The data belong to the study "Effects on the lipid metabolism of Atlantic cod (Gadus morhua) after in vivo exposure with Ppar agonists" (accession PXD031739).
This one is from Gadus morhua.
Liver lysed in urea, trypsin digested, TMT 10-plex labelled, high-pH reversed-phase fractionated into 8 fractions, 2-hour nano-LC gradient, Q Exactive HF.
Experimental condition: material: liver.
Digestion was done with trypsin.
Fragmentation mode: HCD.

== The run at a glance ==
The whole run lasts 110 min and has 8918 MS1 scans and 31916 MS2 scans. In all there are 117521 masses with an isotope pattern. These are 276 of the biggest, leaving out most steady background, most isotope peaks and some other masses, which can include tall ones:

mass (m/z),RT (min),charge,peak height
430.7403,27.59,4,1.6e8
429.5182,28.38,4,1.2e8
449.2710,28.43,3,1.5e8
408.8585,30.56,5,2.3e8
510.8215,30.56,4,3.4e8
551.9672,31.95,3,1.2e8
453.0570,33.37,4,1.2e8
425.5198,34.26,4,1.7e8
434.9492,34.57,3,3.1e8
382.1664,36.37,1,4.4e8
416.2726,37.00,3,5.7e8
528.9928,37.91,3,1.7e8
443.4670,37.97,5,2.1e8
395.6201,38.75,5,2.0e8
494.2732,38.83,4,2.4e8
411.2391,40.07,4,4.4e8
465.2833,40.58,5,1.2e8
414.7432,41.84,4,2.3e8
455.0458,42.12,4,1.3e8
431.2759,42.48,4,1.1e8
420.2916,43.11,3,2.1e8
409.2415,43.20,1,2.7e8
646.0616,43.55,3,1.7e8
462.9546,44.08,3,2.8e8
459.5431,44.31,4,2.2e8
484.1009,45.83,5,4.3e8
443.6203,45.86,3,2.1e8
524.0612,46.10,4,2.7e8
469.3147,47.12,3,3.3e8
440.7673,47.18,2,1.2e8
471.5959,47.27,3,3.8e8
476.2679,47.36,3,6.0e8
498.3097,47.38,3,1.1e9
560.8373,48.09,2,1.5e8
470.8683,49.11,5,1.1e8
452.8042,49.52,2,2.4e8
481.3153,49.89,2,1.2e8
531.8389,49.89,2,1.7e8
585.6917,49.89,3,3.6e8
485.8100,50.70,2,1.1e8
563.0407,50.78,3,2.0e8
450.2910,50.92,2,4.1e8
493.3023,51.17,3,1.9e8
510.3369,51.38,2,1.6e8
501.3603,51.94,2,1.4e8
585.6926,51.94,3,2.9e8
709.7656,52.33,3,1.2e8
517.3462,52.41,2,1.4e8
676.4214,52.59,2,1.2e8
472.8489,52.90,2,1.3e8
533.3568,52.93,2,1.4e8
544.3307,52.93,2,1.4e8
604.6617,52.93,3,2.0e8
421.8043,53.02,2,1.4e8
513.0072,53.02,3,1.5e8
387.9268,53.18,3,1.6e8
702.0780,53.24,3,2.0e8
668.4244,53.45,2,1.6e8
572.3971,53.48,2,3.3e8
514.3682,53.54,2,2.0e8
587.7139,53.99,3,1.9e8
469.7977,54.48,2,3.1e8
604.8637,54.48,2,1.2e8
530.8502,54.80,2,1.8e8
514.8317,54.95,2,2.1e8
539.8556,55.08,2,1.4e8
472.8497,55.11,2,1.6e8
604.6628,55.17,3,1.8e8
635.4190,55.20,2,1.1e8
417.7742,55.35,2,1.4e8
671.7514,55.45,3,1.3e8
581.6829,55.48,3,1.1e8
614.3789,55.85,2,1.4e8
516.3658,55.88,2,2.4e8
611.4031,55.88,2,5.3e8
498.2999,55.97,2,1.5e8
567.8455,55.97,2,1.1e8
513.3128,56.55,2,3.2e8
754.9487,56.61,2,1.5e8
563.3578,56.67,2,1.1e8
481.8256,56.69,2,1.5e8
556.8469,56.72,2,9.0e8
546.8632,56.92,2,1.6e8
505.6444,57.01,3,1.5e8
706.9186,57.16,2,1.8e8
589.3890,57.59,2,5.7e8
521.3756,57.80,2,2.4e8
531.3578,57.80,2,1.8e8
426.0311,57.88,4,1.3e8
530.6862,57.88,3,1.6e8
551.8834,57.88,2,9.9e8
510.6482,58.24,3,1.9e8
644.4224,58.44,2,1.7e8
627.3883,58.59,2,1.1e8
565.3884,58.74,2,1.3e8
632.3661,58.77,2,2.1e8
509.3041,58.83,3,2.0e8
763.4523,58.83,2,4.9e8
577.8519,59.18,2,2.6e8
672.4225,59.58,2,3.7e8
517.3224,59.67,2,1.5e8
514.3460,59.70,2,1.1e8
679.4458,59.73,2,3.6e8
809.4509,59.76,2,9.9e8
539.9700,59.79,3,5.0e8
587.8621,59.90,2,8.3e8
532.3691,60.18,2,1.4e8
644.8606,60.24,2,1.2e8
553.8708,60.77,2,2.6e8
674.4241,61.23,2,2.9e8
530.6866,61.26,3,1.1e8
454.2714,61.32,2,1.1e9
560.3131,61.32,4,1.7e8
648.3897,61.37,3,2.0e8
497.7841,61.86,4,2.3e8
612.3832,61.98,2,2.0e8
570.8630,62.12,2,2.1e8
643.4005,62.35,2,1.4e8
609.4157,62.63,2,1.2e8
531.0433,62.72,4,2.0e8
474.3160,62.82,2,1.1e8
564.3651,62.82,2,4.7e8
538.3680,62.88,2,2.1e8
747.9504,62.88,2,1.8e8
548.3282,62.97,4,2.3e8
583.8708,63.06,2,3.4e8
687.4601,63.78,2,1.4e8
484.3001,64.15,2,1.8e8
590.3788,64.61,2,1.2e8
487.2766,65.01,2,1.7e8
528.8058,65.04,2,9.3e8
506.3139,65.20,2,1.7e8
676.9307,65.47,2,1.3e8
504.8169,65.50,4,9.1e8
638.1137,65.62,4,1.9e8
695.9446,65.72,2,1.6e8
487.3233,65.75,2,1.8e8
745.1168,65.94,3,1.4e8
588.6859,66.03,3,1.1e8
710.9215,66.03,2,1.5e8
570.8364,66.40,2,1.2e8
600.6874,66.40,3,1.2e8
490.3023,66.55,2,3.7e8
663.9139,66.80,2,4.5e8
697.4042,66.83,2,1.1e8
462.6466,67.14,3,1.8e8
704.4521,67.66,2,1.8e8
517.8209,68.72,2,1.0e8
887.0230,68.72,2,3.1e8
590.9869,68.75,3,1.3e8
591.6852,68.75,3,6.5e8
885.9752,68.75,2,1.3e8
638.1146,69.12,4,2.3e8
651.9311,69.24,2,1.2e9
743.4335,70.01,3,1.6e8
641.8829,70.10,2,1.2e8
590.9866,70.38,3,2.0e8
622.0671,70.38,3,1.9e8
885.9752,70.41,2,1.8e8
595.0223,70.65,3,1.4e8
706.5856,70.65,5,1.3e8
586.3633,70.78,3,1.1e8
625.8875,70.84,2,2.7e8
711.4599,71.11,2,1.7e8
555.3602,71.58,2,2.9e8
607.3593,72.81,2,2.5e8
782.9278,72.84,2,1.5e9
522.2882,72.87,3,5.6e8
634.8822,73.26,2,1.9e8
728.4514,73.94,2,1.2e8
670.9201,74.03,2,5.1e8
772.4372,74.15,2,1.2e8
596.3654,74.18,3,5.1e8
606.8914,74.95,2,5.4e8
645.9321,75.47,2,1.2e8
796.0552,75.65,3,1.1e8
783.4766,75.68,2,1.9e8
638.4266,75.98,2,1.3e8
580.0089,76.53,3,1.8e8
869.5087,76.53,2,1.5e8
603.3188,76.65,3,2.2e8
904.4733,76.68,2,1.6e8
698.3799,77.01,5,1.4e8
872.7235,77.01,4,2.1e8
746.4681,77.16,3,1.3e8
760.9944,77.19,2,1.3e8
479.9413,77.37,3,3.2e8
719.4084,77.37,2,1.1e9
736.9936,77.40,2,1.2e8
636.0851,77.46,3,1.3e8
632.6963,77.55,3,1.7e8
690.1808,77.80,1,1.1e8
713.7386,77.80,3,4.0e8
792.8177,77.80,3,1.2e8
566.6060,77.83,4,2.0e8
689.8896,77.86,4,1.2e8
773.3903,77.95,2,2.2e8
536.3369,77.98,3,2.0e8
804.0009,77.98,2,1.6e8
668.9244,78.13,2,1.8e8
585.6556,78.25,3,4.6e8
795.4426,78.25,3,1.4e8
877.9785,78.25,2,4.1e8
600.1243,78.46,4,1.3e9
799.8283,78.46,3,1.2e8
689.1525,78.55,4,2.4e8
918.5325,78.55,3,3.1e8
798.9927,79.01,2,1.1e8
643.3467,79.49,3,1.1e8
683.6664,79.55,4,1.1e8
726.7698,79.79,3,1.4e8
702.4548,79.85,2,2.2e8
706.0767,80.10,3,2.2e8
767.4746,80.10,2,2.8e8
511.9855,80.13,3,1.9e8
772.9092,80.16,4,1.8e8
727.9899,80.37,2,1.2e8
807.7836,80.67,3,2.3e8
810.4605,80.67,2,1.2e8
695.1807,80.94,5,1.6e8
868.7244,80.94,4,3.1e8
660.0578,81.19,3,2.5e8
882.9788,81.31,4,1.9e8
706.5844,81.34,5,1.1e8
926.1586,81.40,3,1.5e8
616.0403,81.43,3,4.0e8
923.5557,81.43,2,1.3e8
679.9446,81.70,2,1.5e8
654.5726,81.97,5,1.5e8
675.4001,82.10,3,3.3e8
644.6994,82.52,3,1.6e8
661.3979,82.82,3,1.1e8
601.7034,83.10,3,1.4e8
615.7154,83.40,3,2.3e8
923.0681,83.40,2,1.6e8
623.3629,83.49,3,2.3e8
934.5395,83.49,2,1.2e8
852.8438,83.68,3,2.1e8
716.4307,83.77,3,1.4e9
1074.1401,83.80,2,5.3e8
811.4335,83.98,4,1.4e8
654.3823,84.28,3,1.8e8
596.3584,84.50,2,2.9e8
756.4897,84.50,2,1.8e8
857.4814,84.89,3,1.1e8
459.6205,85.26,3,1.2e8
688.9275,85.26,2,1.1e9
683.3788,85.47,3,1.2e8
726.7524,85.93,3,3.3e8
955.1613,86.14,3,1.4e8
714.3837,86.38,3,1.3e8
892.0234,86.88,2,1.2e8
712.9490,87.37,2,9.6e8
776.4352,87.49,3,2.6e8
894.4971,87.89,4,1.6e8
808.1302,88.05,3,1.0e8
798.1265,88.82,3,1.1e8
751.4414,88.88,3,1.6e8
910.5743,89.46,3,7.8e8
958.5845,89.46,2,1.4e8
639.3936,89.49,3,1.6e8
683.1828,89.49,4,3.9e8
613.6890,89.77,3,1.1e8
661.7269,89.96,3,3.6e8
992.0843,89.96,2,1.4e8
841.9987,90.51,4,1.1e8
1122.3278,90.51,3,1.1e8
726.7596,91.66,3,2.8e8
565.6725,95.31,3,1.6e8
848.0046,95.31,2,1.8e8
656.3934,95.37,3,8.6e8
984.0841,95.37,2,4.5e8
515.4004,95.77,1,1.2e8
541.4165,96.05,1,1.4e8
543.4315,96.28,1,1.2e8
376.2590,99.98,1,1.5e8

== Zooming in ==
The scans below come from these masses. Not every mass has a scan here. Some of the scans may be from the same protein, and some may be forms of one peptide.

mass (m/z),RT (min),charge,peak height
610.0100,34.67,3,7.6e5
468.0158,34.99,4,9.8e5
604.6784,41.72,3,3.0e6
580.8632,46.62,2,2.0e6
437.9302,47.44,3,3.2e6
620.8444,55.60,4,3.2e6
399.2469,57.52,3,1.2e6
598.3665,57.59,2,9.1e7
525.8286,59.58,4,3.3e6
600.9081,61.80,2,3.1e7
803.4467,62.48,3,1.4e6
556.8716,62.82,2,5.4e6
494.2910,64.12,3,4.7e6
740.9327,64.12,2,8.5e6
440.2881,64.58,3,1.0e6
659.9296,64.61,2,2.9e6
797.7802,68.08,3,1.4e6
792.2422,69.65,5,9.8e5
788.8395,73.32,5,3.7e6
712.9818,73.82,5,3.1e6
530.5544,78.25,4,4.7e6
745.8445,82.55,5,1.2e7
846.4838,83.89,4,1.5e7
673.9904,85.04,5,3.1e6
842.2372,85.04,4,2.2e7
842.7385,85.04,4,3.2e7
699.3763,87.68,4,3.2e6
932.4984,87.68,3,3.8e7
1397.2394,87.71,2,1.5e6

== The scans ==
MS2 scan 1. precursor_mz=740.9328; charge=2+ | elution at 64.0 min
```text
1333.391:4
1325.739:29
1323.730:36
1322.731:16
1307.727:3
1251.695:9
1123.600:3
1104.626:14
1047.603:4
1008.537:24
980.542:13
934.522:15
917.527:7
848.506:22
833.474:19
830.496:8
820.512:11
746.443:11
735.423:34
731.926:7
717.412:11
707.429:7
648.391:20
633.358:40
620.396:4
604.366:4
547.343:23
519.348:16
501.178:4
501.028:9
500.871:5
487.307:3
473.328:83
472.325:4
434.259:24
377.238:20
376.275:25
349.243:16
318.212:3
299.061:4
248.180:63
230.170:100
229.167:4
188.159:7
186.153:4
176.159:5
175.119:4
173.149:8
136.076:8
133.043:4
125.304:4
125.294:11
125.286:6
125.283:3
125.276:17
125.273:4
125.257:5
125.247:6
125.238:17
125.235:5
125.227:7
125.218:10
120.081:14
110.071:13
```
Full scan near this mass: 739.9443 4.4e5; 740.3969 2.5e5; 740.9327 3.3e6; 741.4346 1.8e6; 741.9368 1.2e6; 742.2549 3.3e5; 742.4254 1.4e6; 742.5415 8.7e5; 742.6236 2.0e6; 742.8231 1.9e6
Candidates:
1) (tmt)-FGLTSIC(cam)PK(tmt)	99%
Protein: Tetraspanin (cd81a, A0A8C4Z2M4)
Peak identities: 120.081 (imm F), 133.043 (imm C(cam)), 230.170 (tag ion), 349.243 (a1), 376.275 (y1), 377.238 (b1), 434.259 (b2), 473.328 (y2), 519.348 (a3), 547.343 (b3), 620.396 (a4), 633.358 (y3), 648.391 (b4), 707.429 (a5), 717.412 (b5-H2O), 731.926 (parent-H2O++), 735.423 (b5), 746.443 (y4), 820.512 (a6), 830.496 (b6-H2O), 833.474 (y5), 848.506 (b6), 934.522 (y6), 980.542 (a7), 1008.537 (b7), 1047.603 (y7), 1104.626 (y8)

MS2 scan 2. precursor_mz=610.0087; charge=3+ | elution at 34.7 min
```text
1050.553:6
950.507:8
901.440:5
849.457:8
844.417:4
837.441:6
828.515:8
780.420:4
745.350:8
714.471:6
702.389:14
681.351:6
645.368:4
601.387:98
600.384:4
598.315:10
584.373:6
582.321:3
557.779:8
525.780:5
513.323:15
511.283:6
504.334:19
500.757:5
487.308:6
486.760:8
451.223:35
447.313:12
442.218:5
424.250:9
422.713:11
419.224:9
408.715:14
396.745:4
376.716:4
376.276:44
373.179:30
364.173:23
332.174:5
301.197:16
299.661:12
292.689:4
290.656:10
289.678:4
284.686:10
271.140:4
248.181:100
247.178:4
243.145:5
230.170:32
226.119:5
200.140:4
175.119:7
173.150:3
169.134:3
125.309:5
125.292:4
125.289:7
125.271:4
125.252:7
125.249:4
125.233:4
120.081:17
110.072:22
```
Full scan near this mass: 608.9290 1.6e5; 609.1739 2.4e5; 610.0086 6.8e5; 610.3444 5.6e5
Candidates:
1) (tmt)-GHSSM(ox)VGVNLPQK(tmt)	99%
Protein: Phosphoglycerate kinase (A0A8C5AZW4)
Peak identities: 110.072 (imm H), 226.119 (int(PQ)), 230.170 (tag ion), 271.140 (int(GVN)), 290.656 (b4-H2O++), 299.661 (b4++), 301.197 (y3++), 364.173 (b5-H2O++), 373.179 (b5++), 376.276 (y1), 422.713 (b6++), 424.250 (b2), 442.218 (b7-H2O++), 451.223 (b7++), 487.308 (y2-NH3), 500.757 (b8++), 504.334 (y2), 511.283 (b3), 557.779 (b9++), 598.315 (b4), 601.387 (y3), 681.351 (b5-CH4SO), 714.471 (y4), 745.350 (b5), 780.420 (b6-CH4SO), 828.515 (y5), 837.441 (b7-CH4SO), 844.417 (b6), 901.440 (b7), 1050.553 (b9-CH4SO)

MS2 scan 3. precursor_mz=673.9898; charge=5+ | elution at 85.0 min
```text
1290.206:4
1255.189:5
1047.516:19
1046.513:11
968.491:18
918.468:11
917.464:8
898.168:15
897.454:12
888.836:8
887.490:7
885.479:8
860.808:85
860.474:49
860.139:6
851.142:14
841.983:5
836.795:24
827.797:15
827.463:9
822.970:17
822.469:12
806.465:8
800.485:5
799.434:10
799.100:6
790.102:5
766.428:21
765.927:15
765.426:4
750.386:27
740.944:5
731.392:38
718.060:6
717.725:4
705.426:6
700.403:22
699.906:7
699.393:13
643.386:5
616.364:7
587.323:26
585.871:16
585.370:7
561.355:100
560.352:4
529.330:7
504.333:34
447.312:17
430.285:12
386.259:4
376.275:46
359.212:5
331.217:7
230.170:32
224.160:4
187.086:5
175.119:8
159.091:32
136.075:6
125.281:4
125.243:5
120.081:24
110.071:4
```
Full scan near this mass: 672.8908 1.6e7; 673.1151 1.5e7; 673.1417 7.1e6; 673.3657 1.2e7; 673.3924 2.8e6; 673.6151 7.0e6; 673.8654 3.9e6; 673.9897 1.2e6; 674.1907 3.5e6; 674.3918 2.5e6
Candidates:
1) (tmt)-ELDYFAMALEK(tmt)PQRPFLAILGGAK(tmt)	99%
Protein: Phosphoglycerate kinase (A0A8C5AZW4)
Peak identities: 120.081 (imm F), 136.075 (imm Y), 224.160 (y2++), 230.170 (tag ion), 331.217 (a1), 359.212 (b1), 376.275 (y1), 430.285 (y2-NH3), 447.312 (y2), 504.333 (y3), 561.355 (y4), 587.323 (b3), 717.725 (b14+++), 718.060 (b14+++ iso1), 750.386 (b4), 799.100 (b16+++), 799.434 (b16+++ iso1), 836.795 (b17+++), 860.474 (b18+++), 860.808 (b18+++ iso1), 885.479 (b11++), 897.454 (b5), 898.168 (b19+++), 968.491 (b6), 1290.206 (b18++)
Looks chimeric with: (tmt)-TVWDWELMNDIK(tmt)PIWQR, 4+, precursor 672.87. Ions: 175.119 (y1), 616.364 (b3), 699.393 (y5), 731.392 (b4), 917.464 (b5), 1046.513 (b6)

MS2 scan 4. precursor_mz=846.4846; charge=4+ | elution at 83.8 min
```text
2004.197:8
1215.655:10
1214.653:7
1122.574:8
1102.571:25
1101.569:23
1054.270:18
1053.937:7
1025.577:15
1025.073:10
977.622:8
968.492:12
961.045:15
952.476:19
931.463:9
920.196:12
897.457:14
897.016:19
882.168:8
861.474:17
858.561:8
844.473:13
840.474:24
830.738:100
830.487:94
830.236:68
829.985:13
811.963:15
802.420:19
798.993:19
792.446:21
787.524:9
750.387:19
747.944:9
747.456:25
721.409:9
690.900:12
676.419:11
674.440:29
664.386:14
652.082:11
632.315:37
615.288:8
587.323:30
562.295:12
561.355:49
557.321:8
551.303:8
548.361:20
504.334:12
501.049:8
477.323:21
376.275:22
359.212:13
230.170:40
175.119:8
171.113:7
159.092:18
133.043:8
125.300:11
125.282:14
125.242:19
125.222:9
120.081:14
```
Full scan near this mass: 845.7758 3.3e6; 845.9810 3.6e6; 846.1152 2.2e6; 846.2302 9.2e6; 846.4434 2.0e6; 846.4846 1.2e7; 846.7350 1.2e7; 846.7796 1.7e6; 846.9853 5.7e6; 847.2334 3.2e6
Candidates:
1) (tmt)-ELDYFAM(ox)ALEK(tmt)PQRPFLAILGGAK(tmt) as its M+1 isotope	99%
Protein: Phosphoglycerate kinase (A0A8C5AZW4)
Peak identities: 120.081 (imm F), 230.170 (tag ion), 359.212 (b1), 376.275 (y1), 504.334 (y3), 561.355 (y4), 587.323 (b3), 652.082 (y14+++), 674.440 (y5), 750.387 (b4), 787.524 (y6), 798.993 (y13++), 830.236 (parent-CH4SO++++), 830.487 (parent-CH4SO++++ iso1), 830.738 (parent-CH4SO++++ iso2), 858.561 (y7), 897.457 (b5), 968.492 (b6), 977.622 (y14++)

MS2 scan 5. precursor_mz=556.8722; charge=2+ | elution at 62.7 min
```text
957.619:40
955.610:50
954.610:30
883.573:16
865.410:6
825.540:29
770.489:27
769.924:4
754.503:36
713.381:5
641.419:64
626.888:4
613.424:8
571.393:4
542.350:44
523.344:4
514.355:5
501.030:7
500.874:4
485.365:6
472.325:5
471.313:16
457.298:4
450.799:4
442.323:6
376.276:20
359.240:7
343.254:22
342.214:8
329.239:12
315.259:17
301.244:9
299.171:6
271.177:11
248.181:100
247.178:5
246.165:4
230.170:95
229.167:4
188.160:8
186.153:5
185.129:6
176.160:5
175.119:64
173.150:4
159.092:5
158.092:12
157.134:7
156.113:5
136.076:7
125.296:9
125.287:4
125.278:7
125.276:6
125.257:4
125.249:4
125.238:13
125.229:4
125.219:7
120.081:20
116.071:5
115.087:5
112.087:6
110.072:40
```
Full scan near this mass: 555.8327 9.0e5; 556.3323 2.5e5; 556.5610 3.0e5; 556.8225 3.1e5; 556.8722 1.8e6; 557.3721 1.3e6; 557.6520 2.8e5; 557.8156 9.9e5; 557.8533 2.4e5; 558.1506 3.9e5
Candidates:
1) (tmt)-LQAVIALR	99%
Protein: Uncharacterized protein (scarb2c, A0A8C5ANE8)
Peak identities: 112.087 (imm R-NH3), 158.092 (y1-NH3), 175.119 (y1), 230.170 (tag ion), 271.177 (y2-NH3), 299.171 (int(QAV)), 315.259 (a1), 342.214 (y3-NH3), 343.254 (b1), 359.240 (y3), 471.313 (b2), 472.325 (y4), 514.355 (a3), 542.350 (b3), 571.393 (y5), 613.424 (a4), 641.419 (b4), 754.503 (b5), 770.489 (y7), 825.540 (b6)

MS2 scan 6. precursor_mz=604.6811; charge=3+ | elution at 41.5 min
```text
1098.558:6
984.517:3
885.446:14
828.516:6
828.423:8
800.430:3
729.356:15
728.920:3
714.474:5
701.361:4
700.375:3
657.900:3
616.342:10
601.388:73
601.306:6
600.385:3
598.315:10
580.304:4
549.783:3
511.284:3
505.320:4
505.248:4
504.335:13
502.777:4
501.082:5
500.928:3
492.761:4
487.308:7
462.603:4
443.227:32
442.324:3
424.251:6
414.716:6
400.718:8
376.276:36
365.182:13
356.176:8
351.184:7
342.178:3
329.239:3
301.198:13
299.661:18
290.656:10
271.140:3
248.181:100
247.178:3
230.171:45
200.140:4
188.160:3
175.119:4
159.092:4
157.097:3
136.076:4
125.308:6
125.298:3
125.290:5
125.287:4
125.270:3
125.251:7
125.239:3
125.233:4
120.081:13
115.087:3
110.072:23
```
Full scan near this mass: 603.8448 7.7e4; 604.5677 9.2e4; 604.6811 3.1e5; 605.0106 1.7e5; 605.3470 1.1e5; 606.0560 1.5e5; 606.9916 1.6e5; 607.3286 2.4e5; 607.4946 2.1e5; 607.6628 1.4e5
Compared with scan 2, the neutral mass is about 15.98 Da lighter. Recurring here: scan 2's b4, b4++, y1, y2, y3, y3++, y4 and y5. Shifted by that mass, divided by the ion's charge: that scan's b5 to 729.356, b5++ to 365.182, b6 to 828.423, b6++ to 414.716, b7 to 885.446.
Candidates:
1) (tmt)-GHSSMVGVNLPQK(tmt)	99%
Protein: Phosphoglycerate kinase (A0A8C5AZW4)
Peak identities: 110.072 (imm H), 157.097 (int(VG)), 230.171 (tag ion), 271.140 (int(GVN)), 290.656 (b4-H2O++), 299.661 (b4++), 301.198 (y3++), 356.176 (b5-H2O++), 365.182 (b5++), 376.276 (y1), 414.716 (b6++), 424.251 (b2), 443.227 (b7++), 487.308 (y2-NH3), 492.761 (b8++), 504.335 (y2), 511.284 (b3), 549.783 (b9++), 580.304 (b4-H2O), 598.315 (b4), 601.388 (y3), 701.361 (a5), 714.474 (y4), 729.356 (b5), 800.430 (a6), 828.423 (b6), 828.516 (y5), 885.446 (b7), 984.517 (b8), 1098.558 (b9)

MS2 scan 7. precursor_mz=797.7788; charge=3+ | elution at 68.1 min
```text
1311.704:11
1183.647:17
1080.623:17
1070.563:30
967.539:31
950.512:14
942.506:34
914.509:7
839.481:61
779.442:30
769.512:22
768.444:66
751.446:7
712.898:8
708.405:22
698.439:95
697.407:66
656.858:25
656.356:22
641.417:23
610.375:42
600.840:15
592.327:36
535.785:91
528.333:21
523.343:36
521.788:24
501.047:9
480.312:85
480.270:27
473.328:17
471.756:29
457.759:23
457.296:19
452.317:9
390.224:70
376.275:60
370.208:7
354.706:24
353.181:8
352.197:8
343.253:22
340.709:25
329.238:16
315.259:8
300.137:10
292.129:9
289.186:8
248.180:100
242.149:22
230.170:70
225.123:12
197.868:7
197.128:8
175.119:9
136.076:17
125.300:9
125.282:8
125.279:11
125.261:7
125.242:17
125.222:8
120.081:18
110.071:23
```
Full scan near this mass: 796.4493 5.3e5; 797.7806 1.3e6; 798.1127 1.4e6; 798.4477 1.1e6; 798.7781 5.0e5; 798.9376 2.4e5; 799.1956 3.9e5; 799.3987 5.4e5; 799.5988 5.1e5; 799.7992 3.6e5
Candidates:
1) (tmt)-IHPMAYQLQLQAASSFK(tmt)	99%
Protein: Casein kinase II subunit beta (csnk2b, A0A8C5FKG2)
Peak identities: 110.071 (imm H), 120.081 (imm F), 136.076 (imm Y), 230.170 (tag ion), 242.149 (int(QL)), 289.186 (b3++), 292.129 (int(YQ)), 300.137 (int(PMA)), 315.259 (a1), 343.253 (b1), 354.706 (b4++), 370.208 (int(QLQ)), 376.275 (y1), 390.224 (b5++), 452.317 (a2), 471.756 (b6++), 480.312 (b2), 523.343 (y2), 535.785 (b7++), 592.327 (b8++), 610.375 (y3), 656.356 (b9++), 656.858 (b9++ iso1), 697.407 (y4), 708.405 (b4), 712.898 (b10++), 751.446 (a5), 768.444 (y5), 779.442 (b5), 839.481 (y6), 914.509 (a6), 942.506 (b6), 950.512 (y7-NH3), 967.539 (y7), 1070.563 (b7), 1080.623 (y8), 1183.647 (b8), 1311.704 (b9)

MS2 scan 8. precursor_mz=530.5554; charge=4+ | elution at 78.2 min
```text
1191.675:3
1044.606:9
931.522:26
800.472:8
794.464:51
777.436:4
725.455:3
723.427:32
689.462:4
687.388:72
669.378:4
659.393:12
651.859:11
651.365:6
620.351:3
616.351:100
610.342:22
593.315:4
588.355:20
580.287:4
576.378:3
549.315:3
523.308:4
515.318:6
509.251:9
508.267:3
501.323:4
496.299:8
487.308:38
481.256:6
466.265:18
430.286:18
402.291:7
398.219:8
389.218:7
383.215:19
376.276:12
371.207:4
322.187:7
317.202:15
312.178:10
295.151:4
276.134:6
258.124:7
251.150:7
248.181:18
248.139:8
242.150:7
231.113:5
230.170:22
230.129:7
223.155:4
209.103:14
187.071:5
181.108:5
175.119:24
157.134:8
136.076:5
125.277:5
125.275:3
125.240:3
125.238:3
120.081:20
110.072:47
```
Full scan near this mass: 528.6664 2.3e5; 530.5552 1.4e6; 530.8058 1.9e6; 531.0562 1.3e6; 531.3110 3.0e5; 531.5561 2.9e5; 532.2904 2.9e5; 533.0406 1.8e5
Candidates:
1) (tmt)-SIGEAIQFLHAINIAHR	99%
Protein: non-specific serine/threonine protein kinase (MAPKAPK2, A0A8C5F8H0)
Peak identities: 110.072 (imm H), 120.081 (imm F), 175.119 (y1), 181.108 (int(HA-CO)), 187.071 (int(GE)), 209.103 (int(HA)), 223.155 (int(LH-CO)), 230.170 (tag ion), 242.150 (int(IQ)), 248.139 (int(QF-CO)), 251.150 (int(LH)), 276.134 (int(QF)), 295.151 (y2-NH3), 312.178 (y2), 317.202 (b1), 322.187 (int(LHA)), 383.215 (y3), 389.218 (y7-NH3++), 398.219 (int(FLH)), 402.291 (a2), 430.286 (b2), 466.265 (y8++), 487.308 (b3), 496.299 (y4), 588.355 (a4), 593.315 (y5-NH3), 610.342 (y5), 616.351 (b4), 651.859 (y11-NH3++), 659.393 (a5), 669.378 (b5-H2O), 687.388 (b5), 723.427 (y6), 777.436 (y7-NH3), 794.464 (y7), 800.472 (b6), 931.522 (y8), 1044.606 (y9), 1191.675 (y10)

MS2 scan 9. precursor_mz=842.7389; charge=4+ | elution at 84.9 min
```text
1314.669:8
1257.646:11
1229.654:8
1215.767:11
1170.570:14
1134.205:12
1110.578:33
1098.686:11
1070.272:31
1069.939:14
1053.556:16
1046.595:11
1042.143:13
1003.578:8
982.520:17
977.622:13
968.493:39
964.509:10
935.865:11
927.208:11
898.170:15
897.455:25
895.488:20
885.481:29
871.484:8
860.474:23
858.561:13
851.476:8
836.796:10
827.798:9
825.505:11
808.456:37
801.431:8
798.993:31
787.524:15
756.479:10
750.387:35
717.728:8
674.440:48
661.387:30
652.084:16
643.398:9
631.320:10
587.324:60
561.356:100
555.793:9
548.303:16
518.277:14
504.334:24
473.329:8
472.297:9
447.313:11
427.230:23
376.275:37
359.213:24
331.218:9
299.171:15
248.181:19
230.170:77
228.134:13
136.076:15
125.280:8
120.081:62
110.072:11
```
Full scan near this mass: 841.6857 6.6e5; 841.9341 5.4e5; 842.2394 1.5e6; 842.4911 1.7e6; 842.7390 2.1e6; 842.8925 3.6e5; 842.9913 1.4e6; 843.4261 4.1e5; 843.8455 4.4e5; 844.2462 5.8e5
Candidates:
1) (tmt)-ELDYFAMALEK(tmt)PQRPFLAILGGAK(tmt) as its M+2 isotope	99%
Protein: Phosphoglycerate kinase (A0A8C5AZW4)
Peak identities: 120.081 (imm F), 136.076 (imm Y), 228.134 (int(LGG)), 230.170 (tag ion), 299.171 (int(LGGA)), 331.218 (a1), 359.213 (b1), 376.275 (y1), 447.313 (y2), 472.297 (b2), 504.334 (y3), 561.356 (y4), 587.324 (b3), 652.084 (y14+++), 674.440 (y5), 717.728 (b14+++), 750.387 (b4), 756.479 (y17+++), 787.524 (y6), 798.993 (y13++), 836.796 (b17+++), 858.561 (y7), 860.474 (b18+++), 885.481 (b11++), 897.455 (b5), 898.170 (b19+++), 927.208 (y21+++), 935.865 (b20+++), 968.493 (b6), 977.622 (y14++), 1042.143 (y15++), 1098.686 (y16++), 1134.205 (y17++), 1170.570 (b8), 1215.767 (y10)

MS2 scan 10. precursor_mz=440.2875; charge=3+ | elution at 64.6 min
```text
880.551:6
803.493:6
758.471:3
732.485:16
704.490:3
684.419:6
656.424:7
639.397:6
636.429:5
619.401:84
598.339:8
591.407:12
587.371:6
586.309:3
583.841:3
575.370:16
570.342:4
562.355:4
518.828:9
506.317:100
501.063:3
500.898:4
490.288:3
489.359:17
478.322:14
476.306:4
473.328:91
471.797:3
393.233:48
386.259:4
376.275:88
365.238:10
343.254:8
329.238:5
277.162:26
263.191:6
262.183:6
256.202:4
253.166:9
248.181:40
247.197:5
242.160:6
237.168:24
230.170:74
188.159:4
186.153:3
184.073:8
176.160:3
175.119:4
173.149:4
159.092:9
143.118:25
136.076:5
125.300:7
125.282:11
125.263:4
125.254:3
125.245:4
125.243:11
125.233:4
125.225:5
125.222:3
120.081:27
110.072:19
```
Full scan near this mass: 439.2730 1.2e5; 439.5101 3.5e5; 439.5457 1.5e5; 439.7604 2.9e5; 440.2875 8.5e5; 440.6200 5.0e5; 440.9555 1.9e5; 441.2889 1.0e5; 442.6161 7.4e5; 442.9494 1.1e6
Candidates:
1) (tmt)-YLLLNPK(tmt)	98%
Protein: Transcription elongation regulator 1 (A0A8C4ZLK7)
Peak identities: 136.076 (imm Y), 230.170 (tag ion), 237.168 (y2++), 365.238 (a1), 376.275 (y1), 393.233 (b1), 473.328 (y2), 478.322 (a2), 506.317 (b2), 570.342 (y3-NH3), 587.371 (y3), 591.407 (a3), 619.401 (b3), 704.490 (a4), 732.485 (b4)

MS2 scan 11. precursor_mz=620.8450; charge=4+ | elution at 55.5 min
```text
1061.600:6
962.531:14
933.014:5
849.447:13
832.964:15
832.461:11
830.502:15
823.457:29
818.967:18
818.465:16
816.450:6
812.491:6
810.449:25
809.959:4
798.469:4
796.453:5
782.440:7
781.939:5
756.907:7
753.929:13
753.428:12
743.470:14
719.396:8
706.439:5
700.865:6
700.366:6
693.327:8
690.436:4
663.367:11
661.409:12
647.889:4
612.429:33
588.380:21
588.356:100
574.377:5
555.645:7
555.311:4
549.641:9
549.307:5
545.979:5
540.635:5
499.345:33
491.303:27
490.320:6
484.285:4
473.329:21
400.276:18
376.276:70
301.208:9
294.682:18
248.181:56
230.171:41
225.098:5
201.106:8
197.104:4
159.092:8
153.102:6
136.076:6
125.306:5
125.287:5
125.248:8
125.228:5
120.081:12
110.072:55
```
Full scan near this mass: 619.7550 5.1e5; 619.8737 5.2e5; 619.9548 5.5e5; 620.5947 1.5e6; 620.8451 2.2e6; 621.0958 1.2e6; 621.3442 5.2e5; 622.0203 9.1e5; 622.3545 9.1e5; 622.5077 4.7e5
Candidates:
1) (tmt)-AVVLMSHLGRPDGTPMPDK(tmt) as its M+1 isotope	99%
Protein: Phosphoglycerate kinase (A0A8C5AZW4)
Peak identities: 110.072 (imm H), 197.104 (int(SH-CO)), 225.098 (int(SH)), 230.171 (tag ion), 294.682 (y3++), 301.208 (b1), 376.276 (y1), 400.276 (b2), 484.285 (b7++), 491.303 (y2), 499.345 (b3), 555.311 (b14+++), 555.645 (b14+++ iso1), 588.356 (y3), 612.429 (b4), 700.366 (y11++), 700.865 (y11++ iso1), 719.396 (y4), 743.470 (b5), 753.428 (b12++), 753.929 (b12++ iso1), 756.907 (y12++), 781.939 (b13++), 782.440 (b13++ iso1), 812.491 (b6-H2O), 816.450 (y5), 823.457 (b14-H2O++), 830.502 (b6), 832.461 (b14++), 832.964 (b14++ iso1)

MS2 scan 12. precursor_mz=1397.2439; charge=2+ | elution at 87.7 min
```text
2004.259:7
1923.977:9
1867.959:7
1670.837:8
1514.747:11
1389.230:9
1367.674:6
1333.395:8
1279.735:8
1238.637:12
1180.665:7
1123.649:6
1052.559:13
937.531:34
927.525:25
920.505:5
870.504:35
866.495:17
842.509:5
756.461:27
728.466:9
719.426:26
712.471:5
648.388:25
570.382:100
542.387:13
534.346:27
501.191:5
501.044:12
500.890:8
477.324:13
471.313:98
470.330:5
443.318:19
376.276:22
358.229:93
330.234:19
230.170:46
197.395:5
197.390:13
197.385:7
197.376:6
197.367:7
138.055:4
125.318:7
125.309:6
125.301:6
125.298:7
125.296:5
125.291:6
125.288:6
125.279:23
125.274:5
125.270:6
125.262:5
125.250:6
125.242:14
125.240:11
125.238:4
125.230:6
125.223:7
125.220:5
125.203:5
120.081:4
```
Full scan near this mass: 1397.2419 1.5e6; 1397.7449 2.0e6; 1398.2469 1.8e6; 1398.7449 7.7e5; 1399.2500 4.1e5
Candidates:
1) (tmt)-QIVWNGPVGVFEWDAFANGTK(tmt)	99%
Protein: Phosphoglycerate kinase (A0A8C5AZW4)
Peak identities: 120.081 (imm F), 230.170 (tag ion), 330.234 (a1), 358.229 (b1), 376.276 (y1), 443.318 (a2), 471.313 (b2), 477.324 (y2), 534.346 (y3), 542.387 (a3), 570.382 (b3), 648.388 (y4), 719.426 (y5), 728.466 (a4), 756.461 (b4), 842.509 (a5), 866.495 (y6), 870.504 (b5), 920.505 (y7-NH3), 927.525 (b6), 937.531 (y7), 1052.559 (y8), 1123.649 (b8), 1180.665 (b9), 1238.637 (y9), 1279.735 (b10), 1367.674 (y10), 1514.747 (y11), 1670.837 (y13), 1923.977 (y16)

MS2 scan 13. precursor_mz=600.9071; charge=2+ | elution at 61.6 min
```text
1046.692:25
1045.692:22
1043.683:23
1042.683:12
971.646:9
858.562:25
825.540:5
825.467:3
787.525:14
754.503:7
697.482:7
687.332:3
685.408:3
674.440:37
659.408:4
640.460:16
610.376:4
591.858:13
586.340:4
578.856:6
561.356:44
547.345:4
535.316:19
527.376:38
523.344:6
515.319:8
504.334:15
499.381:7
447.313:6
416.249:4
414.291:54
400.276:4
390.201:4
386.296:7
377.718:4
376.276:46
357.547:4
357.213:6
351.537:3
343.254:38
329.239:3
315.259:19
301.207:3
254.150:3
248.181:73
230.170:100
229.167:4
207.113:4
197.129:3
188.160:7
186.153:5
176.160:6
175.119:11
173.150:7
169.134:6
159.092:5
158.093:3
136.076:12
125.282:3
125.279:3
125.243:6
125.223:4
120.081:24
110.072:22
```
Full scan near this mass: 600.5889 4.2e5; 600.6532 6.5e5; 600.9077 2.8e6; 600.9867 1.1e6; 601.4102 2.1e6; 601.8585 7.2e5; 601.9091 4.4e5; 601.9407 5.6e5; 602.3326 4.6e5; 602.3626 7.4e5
Against scan 3, the neutral mass is about 2165.11 Da lighter. Shared peaks include scan 3's y1, y2, y3 and y4.
Candidates:
1) (tmt)-LAILGGAK(tmt)	99%
Protein: Phosphoglycerate kinase (A0A8C5AZW4)
Peak identities: 230.170 (tag ion), 315.259 (a1), 343.254 (b1), 376.276 (y1), 386.296 (a2), 414.291 (b2), 447.313 (y2), 499.381 (a3), 504.334 (y3), 527.376 (b3), 561.356 (y4), 640.460 (b4), 674.440 (y5), 697.482 (b5), 754.503 (b6), 787.525 (y6), 825.540 (b7), 858.562 (y7)

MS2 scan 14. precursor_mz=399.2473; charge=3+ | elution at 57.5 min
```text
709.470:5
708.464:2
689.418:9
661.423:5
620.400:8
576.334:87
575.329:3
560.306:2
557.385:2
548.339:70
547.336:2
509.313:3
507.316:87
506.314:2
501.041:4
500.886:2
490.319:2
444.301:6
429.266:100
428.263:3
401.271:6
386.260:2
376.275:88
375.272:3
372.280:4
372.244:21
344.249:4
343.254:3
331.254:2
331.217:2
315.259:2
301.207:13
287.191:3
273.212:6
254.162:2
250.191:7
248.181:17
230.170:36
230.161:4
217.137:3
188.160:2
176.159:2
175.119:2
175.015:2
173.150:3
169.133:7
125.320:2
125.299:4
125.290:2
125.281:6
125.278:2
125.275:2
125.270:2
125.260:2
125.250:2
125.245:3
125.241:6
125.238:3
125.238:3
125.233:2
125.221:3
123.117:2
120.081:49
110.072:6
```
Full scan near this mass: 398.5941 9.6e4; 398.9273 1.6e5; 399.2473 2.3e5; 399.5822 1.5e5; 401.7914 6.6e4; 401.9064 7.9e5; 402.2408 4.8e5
Candidates:
1) (tmt)-AAGFLMK(tmt)	98%
Protein: Phosphoglycerate kinase (A0A8C5AZW4)
Peak identities: 120.081 (imm F), 230.170 (tag ion), 254.162 (y2++), 273.212 (a1), 301.207 (b1), 344.249 (a2), 372.244 (b2), 376.275 (y1), 401.271 (a3), 429.266 (b3), 507.316 (y2), 548.339 (a4), 576.334 (b4), 620.400 (y3), 661.423 (a5), 689.418 (b5)

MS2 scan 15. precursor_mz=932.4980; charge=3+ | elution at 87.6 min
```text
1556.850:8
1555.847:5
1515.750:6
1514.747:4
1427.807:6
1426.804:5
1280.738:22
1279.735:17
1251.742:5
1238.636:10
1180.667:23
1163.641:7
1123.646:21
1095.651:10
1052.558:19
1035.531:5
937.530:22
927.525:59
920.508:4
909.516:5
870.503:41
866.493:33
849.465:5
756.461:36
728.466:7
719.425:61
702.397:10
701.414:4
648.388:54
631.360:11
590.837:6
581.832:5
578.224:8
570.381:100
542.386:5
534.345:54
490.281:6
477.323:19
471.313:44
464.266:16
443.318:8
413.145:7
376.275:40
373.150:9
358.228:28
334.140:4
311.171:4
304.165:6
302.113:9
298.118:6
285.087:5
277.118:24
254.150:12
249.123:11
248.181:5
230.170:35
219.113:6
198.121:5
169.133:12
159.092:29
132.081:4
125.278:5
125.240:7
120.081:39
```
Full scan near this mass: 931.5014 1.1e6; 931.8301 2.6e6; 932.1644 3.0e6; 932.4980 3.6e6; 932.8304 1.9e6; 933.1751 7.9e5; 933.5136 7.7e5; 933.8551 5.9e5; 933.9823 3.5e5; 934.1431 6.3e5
Candidates:
1) (tmt)-QIVWNGPVGVFEWDAFANGTK(tmt) as its M+2 isotope	99%
Protein: Phosphoglycerate kinase (A0A8C5AZW4)
Peak identities: 120.081 (imm F), 159.092 (imm W), 219.113 (int(AF)), 230.170 (tag ion), 249.123 (int(FE-CO)), 254.150 (int(GPV)), 277.118 (int(FE)), 302.113 (int(WD)), 304.165 (int(GVF)), 311.171 (int(GPVG)), 334.140 (int(DAF)), 358.228 (b1), 373.150 (int(WDA)), 376.275 (y1), 443.318 (a2), 471.313 (b2), 477.323 (y2), 534.345 (y3), 542.386 (a3), 570.381 (b3), 578.224 (int(FEWD)), 631.360 (y4-NH3), 648.388 (y4), 701.414 (y5-H2O), 702.397 (y5-NH3), 719.425 (y5), 728.466 (a4), 756.461 (b4), 849.465 (y6-NH3), 866.493 (y6), 870.503 (b5), 909.516 (b6-H2O), 920.508 (y7-NH3), 927.525 (b6), 937.530 (y7), 1035.531 (y8-NH3), 1052.558 (y8), 1095.651 (a8), 1123.646 (b8), 1163.641 (b9-NH3), 1180.667 (b9), 1238.636 (y9), 1251.742 (a10), 1279.735 (b10), 1280.738 (b10 iso1), 1426.804 (b11), 1427.807 (b11 iso1), 1514.747 (y11), 1515.750 (y11 iso1), 1555.847 (b12), 1556.850 (b12 iso1)

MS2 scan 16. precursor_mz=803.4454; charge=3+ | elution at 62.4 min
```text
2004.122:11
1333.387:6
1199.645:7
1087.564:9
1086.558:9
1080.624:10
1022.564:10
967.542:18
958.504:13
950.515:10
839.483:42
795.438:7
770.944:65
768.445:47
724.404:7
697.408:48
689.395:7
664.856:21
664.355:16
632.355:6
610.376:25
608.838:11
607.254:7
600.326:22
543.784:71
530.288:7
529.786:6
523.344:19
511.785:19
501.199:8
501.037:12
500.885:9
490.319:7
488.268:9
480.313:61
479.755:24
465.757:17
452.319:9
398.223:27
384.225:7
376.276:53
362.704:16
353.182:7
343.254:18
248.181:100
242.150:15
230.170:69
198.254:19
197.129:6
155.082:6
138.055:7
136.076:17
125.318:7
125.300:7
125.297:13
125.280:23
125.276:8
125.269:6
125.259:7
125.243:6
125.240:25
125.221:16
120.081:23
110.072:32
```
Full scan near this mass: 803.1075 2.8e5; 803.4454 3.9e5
Candidates:
1) (tmt)-IHPM(ox)AYQLQLQAASSFK(tmt) as its M+1 isotope	98%
Protein: Casein kinase II subunit beta (csnk2b, A0A8C5FKG2)
Peak identities: 110.072 (imm H), 120.081 (imm F), 136.076 (imm Y), 230.170 (tag ion), 242.150 (int(QL)), 343.254 (b1), 362.704 (b4++), 376.276 (y1), 384.225 (int(LQAA)), 398.223 (b5++), 452.319 (a2), 479.755 (b6++), 480.313 (b2), 523.344 (y2), 543.784 (b7++), 600.326 (b8++), 607.254 (int(PM(ox)AYQ)), 610.376 (y3), 664.355 (b9++), 664.856 (b9++ iso1), 697.408 (y4), 724.404 (b4), 768.445 (y5), 795.438 (b5), 839.483 (y6), 950.515 (y7-NH3), 958.504 (b6), 967.542 (y7), 1022.564 (b7-CH4SO), 1080.624 (y8), 1086.558 (b7), 1087.564 (b7 iso1), 1199.645 (b8)

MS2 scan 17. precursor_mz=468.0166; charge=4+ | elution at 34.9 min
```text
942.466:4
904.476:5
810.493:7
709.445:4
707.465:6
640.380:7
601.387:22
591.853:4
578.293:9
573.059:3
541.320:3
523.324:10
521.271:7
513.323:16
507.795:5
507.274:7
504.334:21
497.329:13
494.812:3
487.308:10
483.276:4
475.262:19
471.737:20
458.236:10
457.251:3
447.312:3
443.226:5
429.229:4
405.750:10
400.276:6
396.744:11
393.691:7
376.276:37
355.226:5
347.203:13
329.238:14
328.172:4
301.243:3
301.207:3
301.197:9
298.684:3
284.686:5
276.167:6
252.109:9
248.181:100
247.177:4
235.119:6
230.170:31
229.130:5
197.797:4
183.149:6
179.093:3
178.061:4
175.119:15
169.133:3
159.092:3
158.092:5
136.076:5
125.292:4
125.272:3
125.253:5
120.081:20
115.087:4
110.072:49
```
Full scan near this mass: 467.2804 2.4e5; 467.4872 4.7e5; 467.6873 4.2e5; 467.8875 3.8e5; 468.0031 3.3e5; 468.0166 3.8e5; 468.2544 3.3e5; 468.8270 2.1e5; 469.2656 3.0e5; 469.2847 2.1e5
Against scan 6, the neutral mass is about 57.02 Da heavier. Recurring here: that scan's y1, y2, y3 and y3++. Moved by the same mass, divided by the ion's charge: that scan's b4++ to 328.172, b5++ to 393.691, b6++ to 443.226, b7 to 942.466, b7++ to 471.737.
Candidates:
1) (tmt)-GH(cam)SSMVGVNLPQK(tmt)	70%
Protein: Phosphoglycerate kinase (A0A8C5AZW4), if the peptide is right
Peak identities: 110.072 (imm H), 230.170 (tag ion), 301.197 (y3++), 328.172 (b4++), 376.276 (y1), 393.691 (b5++), 443.226 (b6++), 471.737 (b7++), 487.308 (y2-NH3), 504.334 (y2), 521.271 (b8++), 578.293 (b9++), 601.387 (y3), 942.466 (b7)

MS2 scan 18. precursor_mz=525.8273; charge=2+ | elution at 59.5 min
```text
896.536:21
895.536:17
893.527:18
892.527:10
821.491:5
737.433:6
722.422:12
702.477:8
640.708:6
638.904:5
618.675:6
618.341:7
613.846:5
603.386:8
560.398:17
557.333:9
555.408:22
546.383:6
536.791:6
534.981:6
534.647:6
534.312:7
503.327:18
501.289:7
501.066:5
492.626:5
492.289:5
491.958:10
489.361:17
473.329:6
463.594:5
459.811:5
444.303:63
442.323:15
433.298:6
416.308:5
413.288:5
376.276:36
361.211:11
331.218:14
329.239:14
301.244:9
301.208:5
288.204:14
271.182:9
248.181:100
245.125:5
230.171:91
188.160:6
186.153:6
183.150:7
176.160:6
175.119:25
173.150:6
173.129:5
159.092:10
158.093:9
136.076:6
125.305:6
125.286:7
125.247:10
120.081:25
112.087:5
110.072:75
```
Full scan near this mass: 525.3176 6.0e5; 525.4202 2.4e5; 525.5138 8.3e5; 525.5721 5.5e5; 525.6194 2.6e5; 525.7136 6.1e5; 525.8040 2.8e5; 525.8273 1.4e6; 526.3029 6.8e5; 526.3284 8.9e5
Candidates:
1) (tmt)-VLIFSSR	40%
2) (tmt)-VLLFSSR	40%
Leucine and isoleucine cannot be told apart here.
Protein: Ribosome biogenesis protein BRX1 homolog (bxdc2, A0A8C4YZ84), if the peptide is right
Peak identities (top candidate): 112.087 (imm R-NH3), 120.081 (imm F), 158.093 (y1-NH3), 175.119 (y1), 230.171 (tag ion), 245.125 (y2-NH3), 301.244 (a1), 329.239 (b1), 442.323 (b2), 555.408 (b3), 702.477 (b4), 722.422 (y6)

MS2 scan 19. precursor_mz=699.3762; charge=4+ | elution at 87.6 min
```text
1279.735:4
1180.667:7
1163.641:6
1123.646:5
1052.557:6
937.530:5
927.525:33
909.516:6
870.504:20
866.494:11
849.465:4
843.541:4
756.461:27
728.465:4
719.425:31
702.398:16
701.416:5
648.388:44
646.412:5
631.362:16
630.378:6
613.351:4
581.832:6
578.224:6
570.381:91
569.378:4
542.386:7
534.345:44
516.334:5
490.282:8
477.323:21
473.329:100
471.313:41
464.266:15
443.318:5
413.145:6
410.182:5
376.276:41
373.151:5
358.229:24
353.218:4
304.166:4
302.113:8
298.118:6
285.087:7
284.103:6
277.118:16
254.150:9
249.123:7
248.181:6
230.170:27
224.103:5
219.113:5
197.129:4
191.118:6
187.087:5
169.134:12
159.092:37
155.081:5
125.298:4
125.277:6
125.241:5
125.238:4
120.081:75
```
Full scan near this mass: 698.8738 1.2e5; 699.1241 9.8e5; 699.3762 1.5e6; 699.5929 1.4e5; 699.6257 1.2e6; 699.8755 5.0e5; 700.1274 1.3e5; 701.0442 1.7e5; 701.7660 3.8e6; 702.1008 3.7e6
Candidates:
1) (tmt)-QIVWNGPVGVFEWDAFANGTK(tmt) as its M+1 isotope	99%
Protein: Phosphoglycerate kinase (A0A8C5AZW4)
Peak identities: 120.081 (imm F), 155.081 (int(GP)), 159.092 (imm W), 169.134 (int(PV-CO)), 191.118 (int(AF-CO)), 197.129 (int(PV)), 219.113 (int(AF)), 230.170 (tag ion), 249.123 (int(FE-CO)), 254.150 (int(GPV)), 277.118 (int(FE)), 302.113 (int(WD)), 304.166 (int(GVF)), 353.218 (int(PVGV)), 358.229 (b1), 373.151 (int(WDA)), 376.276 (y1), 443.318 (a2), 471.313 (b2), 477.323 (y2), 516.334 (y3-H2O), 534.345 (y3), 542.386 (a3), 570.381 (b3), 578.224 (int(FEWD)), 630.378 (y4-H2O), 631.362 (y4-NH3), 648.388 (y4), 701.416 (y5-H2O), 702.398 (y5-NH3), 719.425 (y5), 728.465 (a4), 756.461 (b4), 849.465 (y6-NH3), 866.494 (y6), 870.504 (b5), 909.516 (b6-H2O), 927.525 (b6), 937.530 (y7), 1052.557 (y8), 1123.646 (b8), 1163.641 (b9-NH3), 1180.667 (b9), 1279.735 (b10)

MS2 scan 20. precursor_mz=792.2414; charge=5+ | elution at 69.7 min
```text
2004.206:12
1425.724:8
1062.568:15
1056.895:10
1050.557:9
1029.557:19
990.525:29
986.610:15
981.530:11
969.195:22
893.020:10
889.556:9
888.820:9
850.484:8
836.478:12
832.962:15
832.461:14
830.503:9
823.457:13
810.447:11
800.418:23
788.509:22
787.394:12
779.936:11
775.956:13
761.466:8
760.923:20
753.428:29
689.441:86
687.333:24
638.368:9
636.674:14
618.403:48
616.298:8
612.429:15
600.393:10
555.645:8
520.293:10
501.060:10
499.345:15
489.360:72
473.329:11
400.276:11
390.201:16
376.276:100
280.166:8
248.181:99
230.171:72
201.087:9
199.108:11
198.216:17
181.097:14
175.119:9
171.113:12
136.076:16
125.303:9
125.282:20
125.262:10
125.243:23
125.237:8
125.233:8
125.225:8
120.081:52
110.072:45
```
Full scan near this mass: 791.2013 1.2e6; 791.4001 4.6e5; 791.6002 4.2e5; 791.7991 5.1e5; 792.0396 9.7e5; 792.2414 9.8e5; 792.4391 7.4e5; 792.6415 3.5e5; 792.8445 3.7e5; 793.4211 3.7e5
Candidates:
1) (tmt)-AVVLMSHLGRPDGTPM(ox)PDK(tmt)YSLEPTVAELK(tmt) as its M+2 isotope	85%
Protein: Phosphoglycerate kinase (A0A8C5AZW4)
Peak identities: 110.072 (imm H), 136.076 (imm Y), 171.113 (int(LG)), 181.097 (int(TP-H2O)), 199.108 (int(TP)), 201.087 (int(AE)), 230.171 (tag ion), 376.276 (y1), 400.276 (b2), 489.360 (y2), 499.345 (b3), 600.393 (y3-H2O), 612.429 (b4), 618.403 (y3), 636.674 (b16+++), 689.441 (y4), 753.428 (b12++), 788.509 (y5), 823.457 (b14-H2O++), 830.503 (b6), 832.461 (b14++), 832.962 (b14++ iso1), 889.556 (y6), 986.610 (y7), 990.525 (b23+++)

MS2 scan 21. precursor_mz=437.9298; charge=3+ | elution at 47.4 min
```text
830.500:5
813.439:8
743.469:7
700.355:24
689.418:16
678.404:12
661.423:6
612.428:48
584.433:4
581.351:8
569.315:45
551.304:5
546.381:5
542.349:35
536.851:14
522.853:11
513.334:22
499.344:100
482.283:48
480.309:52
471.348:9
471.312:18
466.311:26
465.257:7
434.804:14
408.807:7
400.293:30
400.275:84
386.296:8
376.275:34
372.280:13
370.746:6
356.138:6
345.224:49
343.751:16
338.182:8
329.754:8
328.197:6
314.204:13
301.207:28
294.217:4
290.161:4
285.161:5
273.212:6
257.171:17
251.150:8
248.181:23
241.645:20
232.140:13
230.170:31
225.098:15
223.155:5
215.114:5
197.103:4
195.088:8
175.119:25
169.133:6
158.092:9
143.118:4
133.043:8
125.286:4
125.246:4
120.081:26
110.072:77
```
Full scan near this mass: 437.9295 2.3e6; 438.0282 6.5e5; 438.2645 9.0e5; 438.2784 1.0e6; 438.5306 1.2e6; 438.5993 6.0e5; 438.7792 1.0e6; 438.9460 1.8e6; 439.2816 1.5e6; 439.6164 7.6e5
Candidates:
1) (tmt)-AVVLMSHLGR	99%
Protein: Phosphoglycerate kinase (A0A8C5AZW4)
Peak identities: 110.072 (imm H), 158.092 (y1-NH3), 175.119 (y1), 197.103 (int(SH-CO)), 215.114 (y2-NH3), 223.155 (int(HL-CO)), 225.098 (int(SH)), 230.170 (tag ion), 232.140 (y2), 241.645 (y4++), 251.150 (int(HL)), 273.212 (a1), 285.161 (y5++), 301.207 (b1), 328.197 (y3-NH3), 338.182 (int(SHL)), 345.224 (y3), 356.138 (int(MSH)), 372.280 (a2), 400.275 (b2), 465.257 (y4-NH3), 471.348 (a3), 482.283 (y4), 499.344 (b3), 551.304 (y5-H2O), 569.315 (y5), 584.433 (a4), 612.428 (b4), 700.355 (y6), 743.469 (b5), 813.439 (y7), 830.500 (b6)

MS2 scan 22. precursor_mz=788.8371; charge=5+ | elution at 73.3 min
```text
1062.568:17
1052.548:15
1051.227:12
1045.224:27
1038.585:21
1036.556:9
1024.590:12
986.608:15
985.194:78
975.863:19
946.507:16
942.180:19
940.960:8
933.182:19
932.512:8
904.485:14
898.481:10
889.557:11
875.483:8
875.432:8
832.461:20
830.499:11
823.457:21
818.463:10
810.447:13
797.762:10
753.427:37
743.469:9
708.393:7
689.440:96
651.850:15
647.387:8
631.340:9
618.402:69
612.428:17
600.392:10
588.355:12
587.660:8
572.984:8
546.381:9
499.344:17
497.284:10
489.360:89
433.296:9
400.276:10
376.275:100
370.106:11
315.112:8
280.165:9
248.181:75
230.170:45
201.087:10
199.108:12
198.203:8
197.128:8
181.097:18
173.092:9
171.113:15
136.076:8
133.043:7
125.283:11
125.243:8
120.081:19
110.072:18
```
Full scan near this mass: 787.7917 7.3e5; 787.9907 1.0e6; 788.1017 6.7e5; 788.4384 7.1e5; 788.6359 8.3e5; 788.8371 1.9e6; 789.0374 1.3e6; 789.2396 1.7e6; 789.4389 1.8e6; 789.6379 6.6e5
Candidates:
1) (tmt)-AVVLMSHLGRPDGTPMPDK(tmt)YSLEPTVAELK(tmt) as its M+1 isotope	99%
Protein: Phosphoglycerate kinase (A0A8C5AZW4)
Peak identities: 110.072 (imm H), 136.076 (imm Y), 171.113 (int(LG)), 173.092 (int(AE-CO)), 181.097 (int(TP-H2O)), 199.108 (int(TP)), 201.087 (int(AE)), 230.170 (tag ion), 376.275 (y1), 400.276 (b2), 489.360 (y2), 499.344 (b3), 587.660 (b15+++), 600.392 (y3-H2O), 612.428 (b4), 618.402 (y3), 631.340 (b16+++), 647.387 (b10++), 689.440 (y4), 743.469 (b5), 753.427 (b12++), 823.457 (b14-H2O++), 830.499 (b6), 832.461 (b14++), 875.483 (b20+++), 889.557 (y6), 904.485 (b21+++), 942.180 (b22+++), 946.507 (b16++), 985.194 (b23+++), 986.608 (y7), 1024.590 (y14++), 1051.227 (b25+++), 1052.548 (b18++)

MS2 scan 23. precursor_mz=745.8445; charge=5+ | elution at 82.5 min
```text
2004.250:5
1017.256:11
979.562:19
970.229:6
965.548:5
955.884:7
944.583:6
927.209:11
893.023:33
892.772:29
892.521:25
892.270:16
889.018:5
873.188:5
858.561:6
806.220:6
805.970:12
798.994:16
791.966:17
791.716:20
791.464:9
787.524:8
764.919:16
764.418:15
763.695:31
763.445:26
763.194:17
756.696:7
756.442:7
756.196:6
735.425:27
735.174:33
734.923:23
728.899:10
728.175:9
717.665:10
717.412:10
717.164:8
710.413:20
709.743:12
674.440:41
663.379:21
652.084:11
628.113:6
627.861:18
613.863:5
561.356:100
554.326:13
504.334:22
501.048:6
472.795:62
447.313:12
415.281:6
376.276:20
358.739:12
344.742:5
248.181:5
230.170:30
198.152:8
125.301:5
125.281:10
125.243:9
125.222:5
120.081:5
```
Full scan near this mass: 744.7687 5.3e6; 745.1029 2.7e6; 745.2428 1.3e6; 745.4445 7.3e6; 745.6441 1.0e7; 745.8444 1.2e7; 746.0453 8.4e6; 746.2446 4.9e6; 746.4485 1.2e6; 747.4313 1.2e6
Candidates:
1) (tmt)-K(tmt)ELDYFAMALEK(tmt)PQRPFLAILGGAK(tmt) as its M+2 isotope	99%
Protein: Phosphoglycerate kinase (A0A8C5AZW4)
Peak identities: 120.081 (imm F), 230.170 (tag ion), 358.739 (b2++), 376.276 (y1), 415.281 (b3++), 447.313 (y2), 472.795 (b4++), 504.334 (y3), 554.326 (b5++), 561.356 (y4), 627.861 (b6++), 652.084 (y14+++), 663.379 (b7++), 674.440 (y5), 709.743 (b12+++), 728.899 (b8++), 764.418 (b9++), 764.919 (b9++ iso1), 787.524 (y6), 798.994 (y13++), 858.561 (y7), 927.209 (y21+++), 944.583 (b4), 955.884 (b18+++), 965.548 (y22+++), 979.562 (b19+++), 1017.256 (b20+++)

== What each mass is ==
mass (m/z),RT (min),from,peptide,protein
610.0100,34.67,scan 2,(tmt)-GHSSM(ox)VGVNLPQK(tmt),Phosphoglycerate kinase (A0A8C5AZW4)
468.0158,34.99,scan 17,(tmt)-GH(cam)SSMVGVNLPQK(tmt) (uncertain),"Phosphoglycerate kinase (A0A8C5AZW4), if the peptide is right"
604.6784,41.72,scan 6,(tmt)-GHSSMVGVNLPQK(tmt),Phosphoglycerate kinase (A0A8C5AZW4)
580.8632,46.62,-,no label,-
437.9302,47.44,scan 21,(tmt)-AVVLMSHLGR,Phosphoglycerate kinase (A0A8C5AZW4)
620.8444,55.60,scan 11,(tmt)-AVVLMSHLGRPDGTPMPDK(tmt) as its M+1 isotope,Phosphoglycerate kinase (A0A8C5AZW4)
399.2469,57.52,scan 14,(tmt)-AAGFLMK(tmt),Phosphoglycerate kinase (A0A8C5AZW4)
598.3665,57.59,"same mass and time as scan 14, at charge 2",(tmt)-AAGFLMK(tmt),Phosphoglycerate kinase (A0A8C5AZW4)
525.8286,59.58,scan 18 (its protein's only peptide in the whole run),(tmt)-VLIFSSR (only a guess),"bxdc2, if the peptide is right (rests on one peptide)"
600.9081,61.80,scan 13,(tmt)-LAILGGAK(tmt),Phosphoglycerate kinase (A0A8C5AZW4)
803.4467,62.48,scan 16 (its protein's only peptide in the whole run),(tmt)-IHPM(ox)AYQLQLQAASSFK(tmt) as its M+1 isotope,csnk2b (rests on one peptide)
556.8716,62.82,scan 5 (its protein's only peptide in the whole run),(tmt)-LQAVIALR,scarb2c (rests on one peptide)
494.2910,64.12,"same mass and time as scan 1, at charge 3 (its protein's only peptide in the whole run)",(tmt)-FGLTSIC(cam)PK(tmt),cd81a (rests on one peptide)
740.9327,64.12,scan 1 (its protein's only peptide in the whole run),(tmt)-FGLTSIC(cam)PK(tmt),cd81a (rests on one peptide)
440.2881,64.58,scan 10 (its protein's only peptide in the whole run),(tmt)-YLLLNPK(tmt),Transcription elongation regulator 1 (A0A8C4ZLK7) (rests on one peptide)
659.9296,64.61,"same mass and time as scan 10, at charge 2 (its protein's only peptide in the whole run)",(tmt)-YLLLNPK(tmt),Transcription elongation regulator 1 (A0A8C4ZLK7) (rests on one peptide)
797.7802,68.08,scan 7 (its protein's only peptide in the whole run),(tmt)-IHPMAYQLQLQAASSFK(tmt),csnk2b (rests on one peptide)
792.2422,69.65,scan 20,(tmt)-AVVLMSHLGRPDGTPM(ox)PDK(tmt)YSLEPTVAELK(tmt) as its M+2 isotope,Phosphoglycerate kinase (A0A8C5AZW4)
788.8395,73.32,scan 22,(tmt)-AVVLMSHLGRPDGTPMPDK(tmt)YSLEPTVAELK(tmt) as its M+1 isotope,Phosphoglycerate kinase (A0A8C5AZW4)
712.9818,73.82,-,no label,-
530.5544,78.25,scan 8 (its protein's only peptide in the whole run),(tmt)-SIGEAIQFLHAINIAHR,MAPKAPK2 (rests on one peptide)
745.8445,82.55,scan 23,(tmt)-K(tmt)ELDYFAMALEK(tmt)PQRPFLAILGGAK(tmt) as its M+2 isotope,Phosphoglycerate kinase (A0A8C5AZW4)
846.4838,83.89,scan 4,(tmt)-ELDYFAM(ox)ALEK(tmt)PQRPFLAILGGAK(tmt) as its M+1 isotope,Phosphoglycerate kinase (A0A8C5AZW4)
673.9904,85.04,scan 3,(tmt)-ELDYFAMALEK(tmt)PQRPFLAILGGAK(tmt),Phosphoglycerate kinase (A0A8C5AZW4)
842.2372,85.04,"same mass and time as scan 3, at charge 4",(tmt)-ELDYFAMALEK(tmt)PQRPFLAILGGAK(tmt),Phosphoglycerate kinase (A0A8C5AZW4)
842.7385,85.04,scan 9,(tmt)-ELDYFAMALEK(tmt)PQRPFLAILGGAK(tmt) as its M+2 isotope,Phosphoglycerate kinase (A0A8C5AZW4)
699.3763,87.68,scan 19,(tmt)-QIVWNGPVGVFEWDAFANGTK(tmt) as its M+1 isotope,Phosphoglycerate kinase (A0A8C5AZW4)
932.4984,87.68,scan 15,(tmt)-QIVWNGPVGVFEWDAFANGTK(tmt) as its M+2 isotope,Phosphoglycerate kinase (A0A8C5AZW4)
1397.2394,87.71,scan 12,(tmt)-QIVWNGPVGVFEWDAFANGTK(tmt),Phosphoglycerate kinase (A0A8C5AZW4)

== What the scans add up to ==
- Scans 2, 3, 4, 6, 9, 11, 12, 13, 14, 15, 19, 20, 21, 22 and 23: 9 peptides of Phosphoglycerate kinase (A0A8C5AZW4). These scans cover residues 120-149, 235-279 and 396-416 of its 515 residues. Scan 17 may belong here too.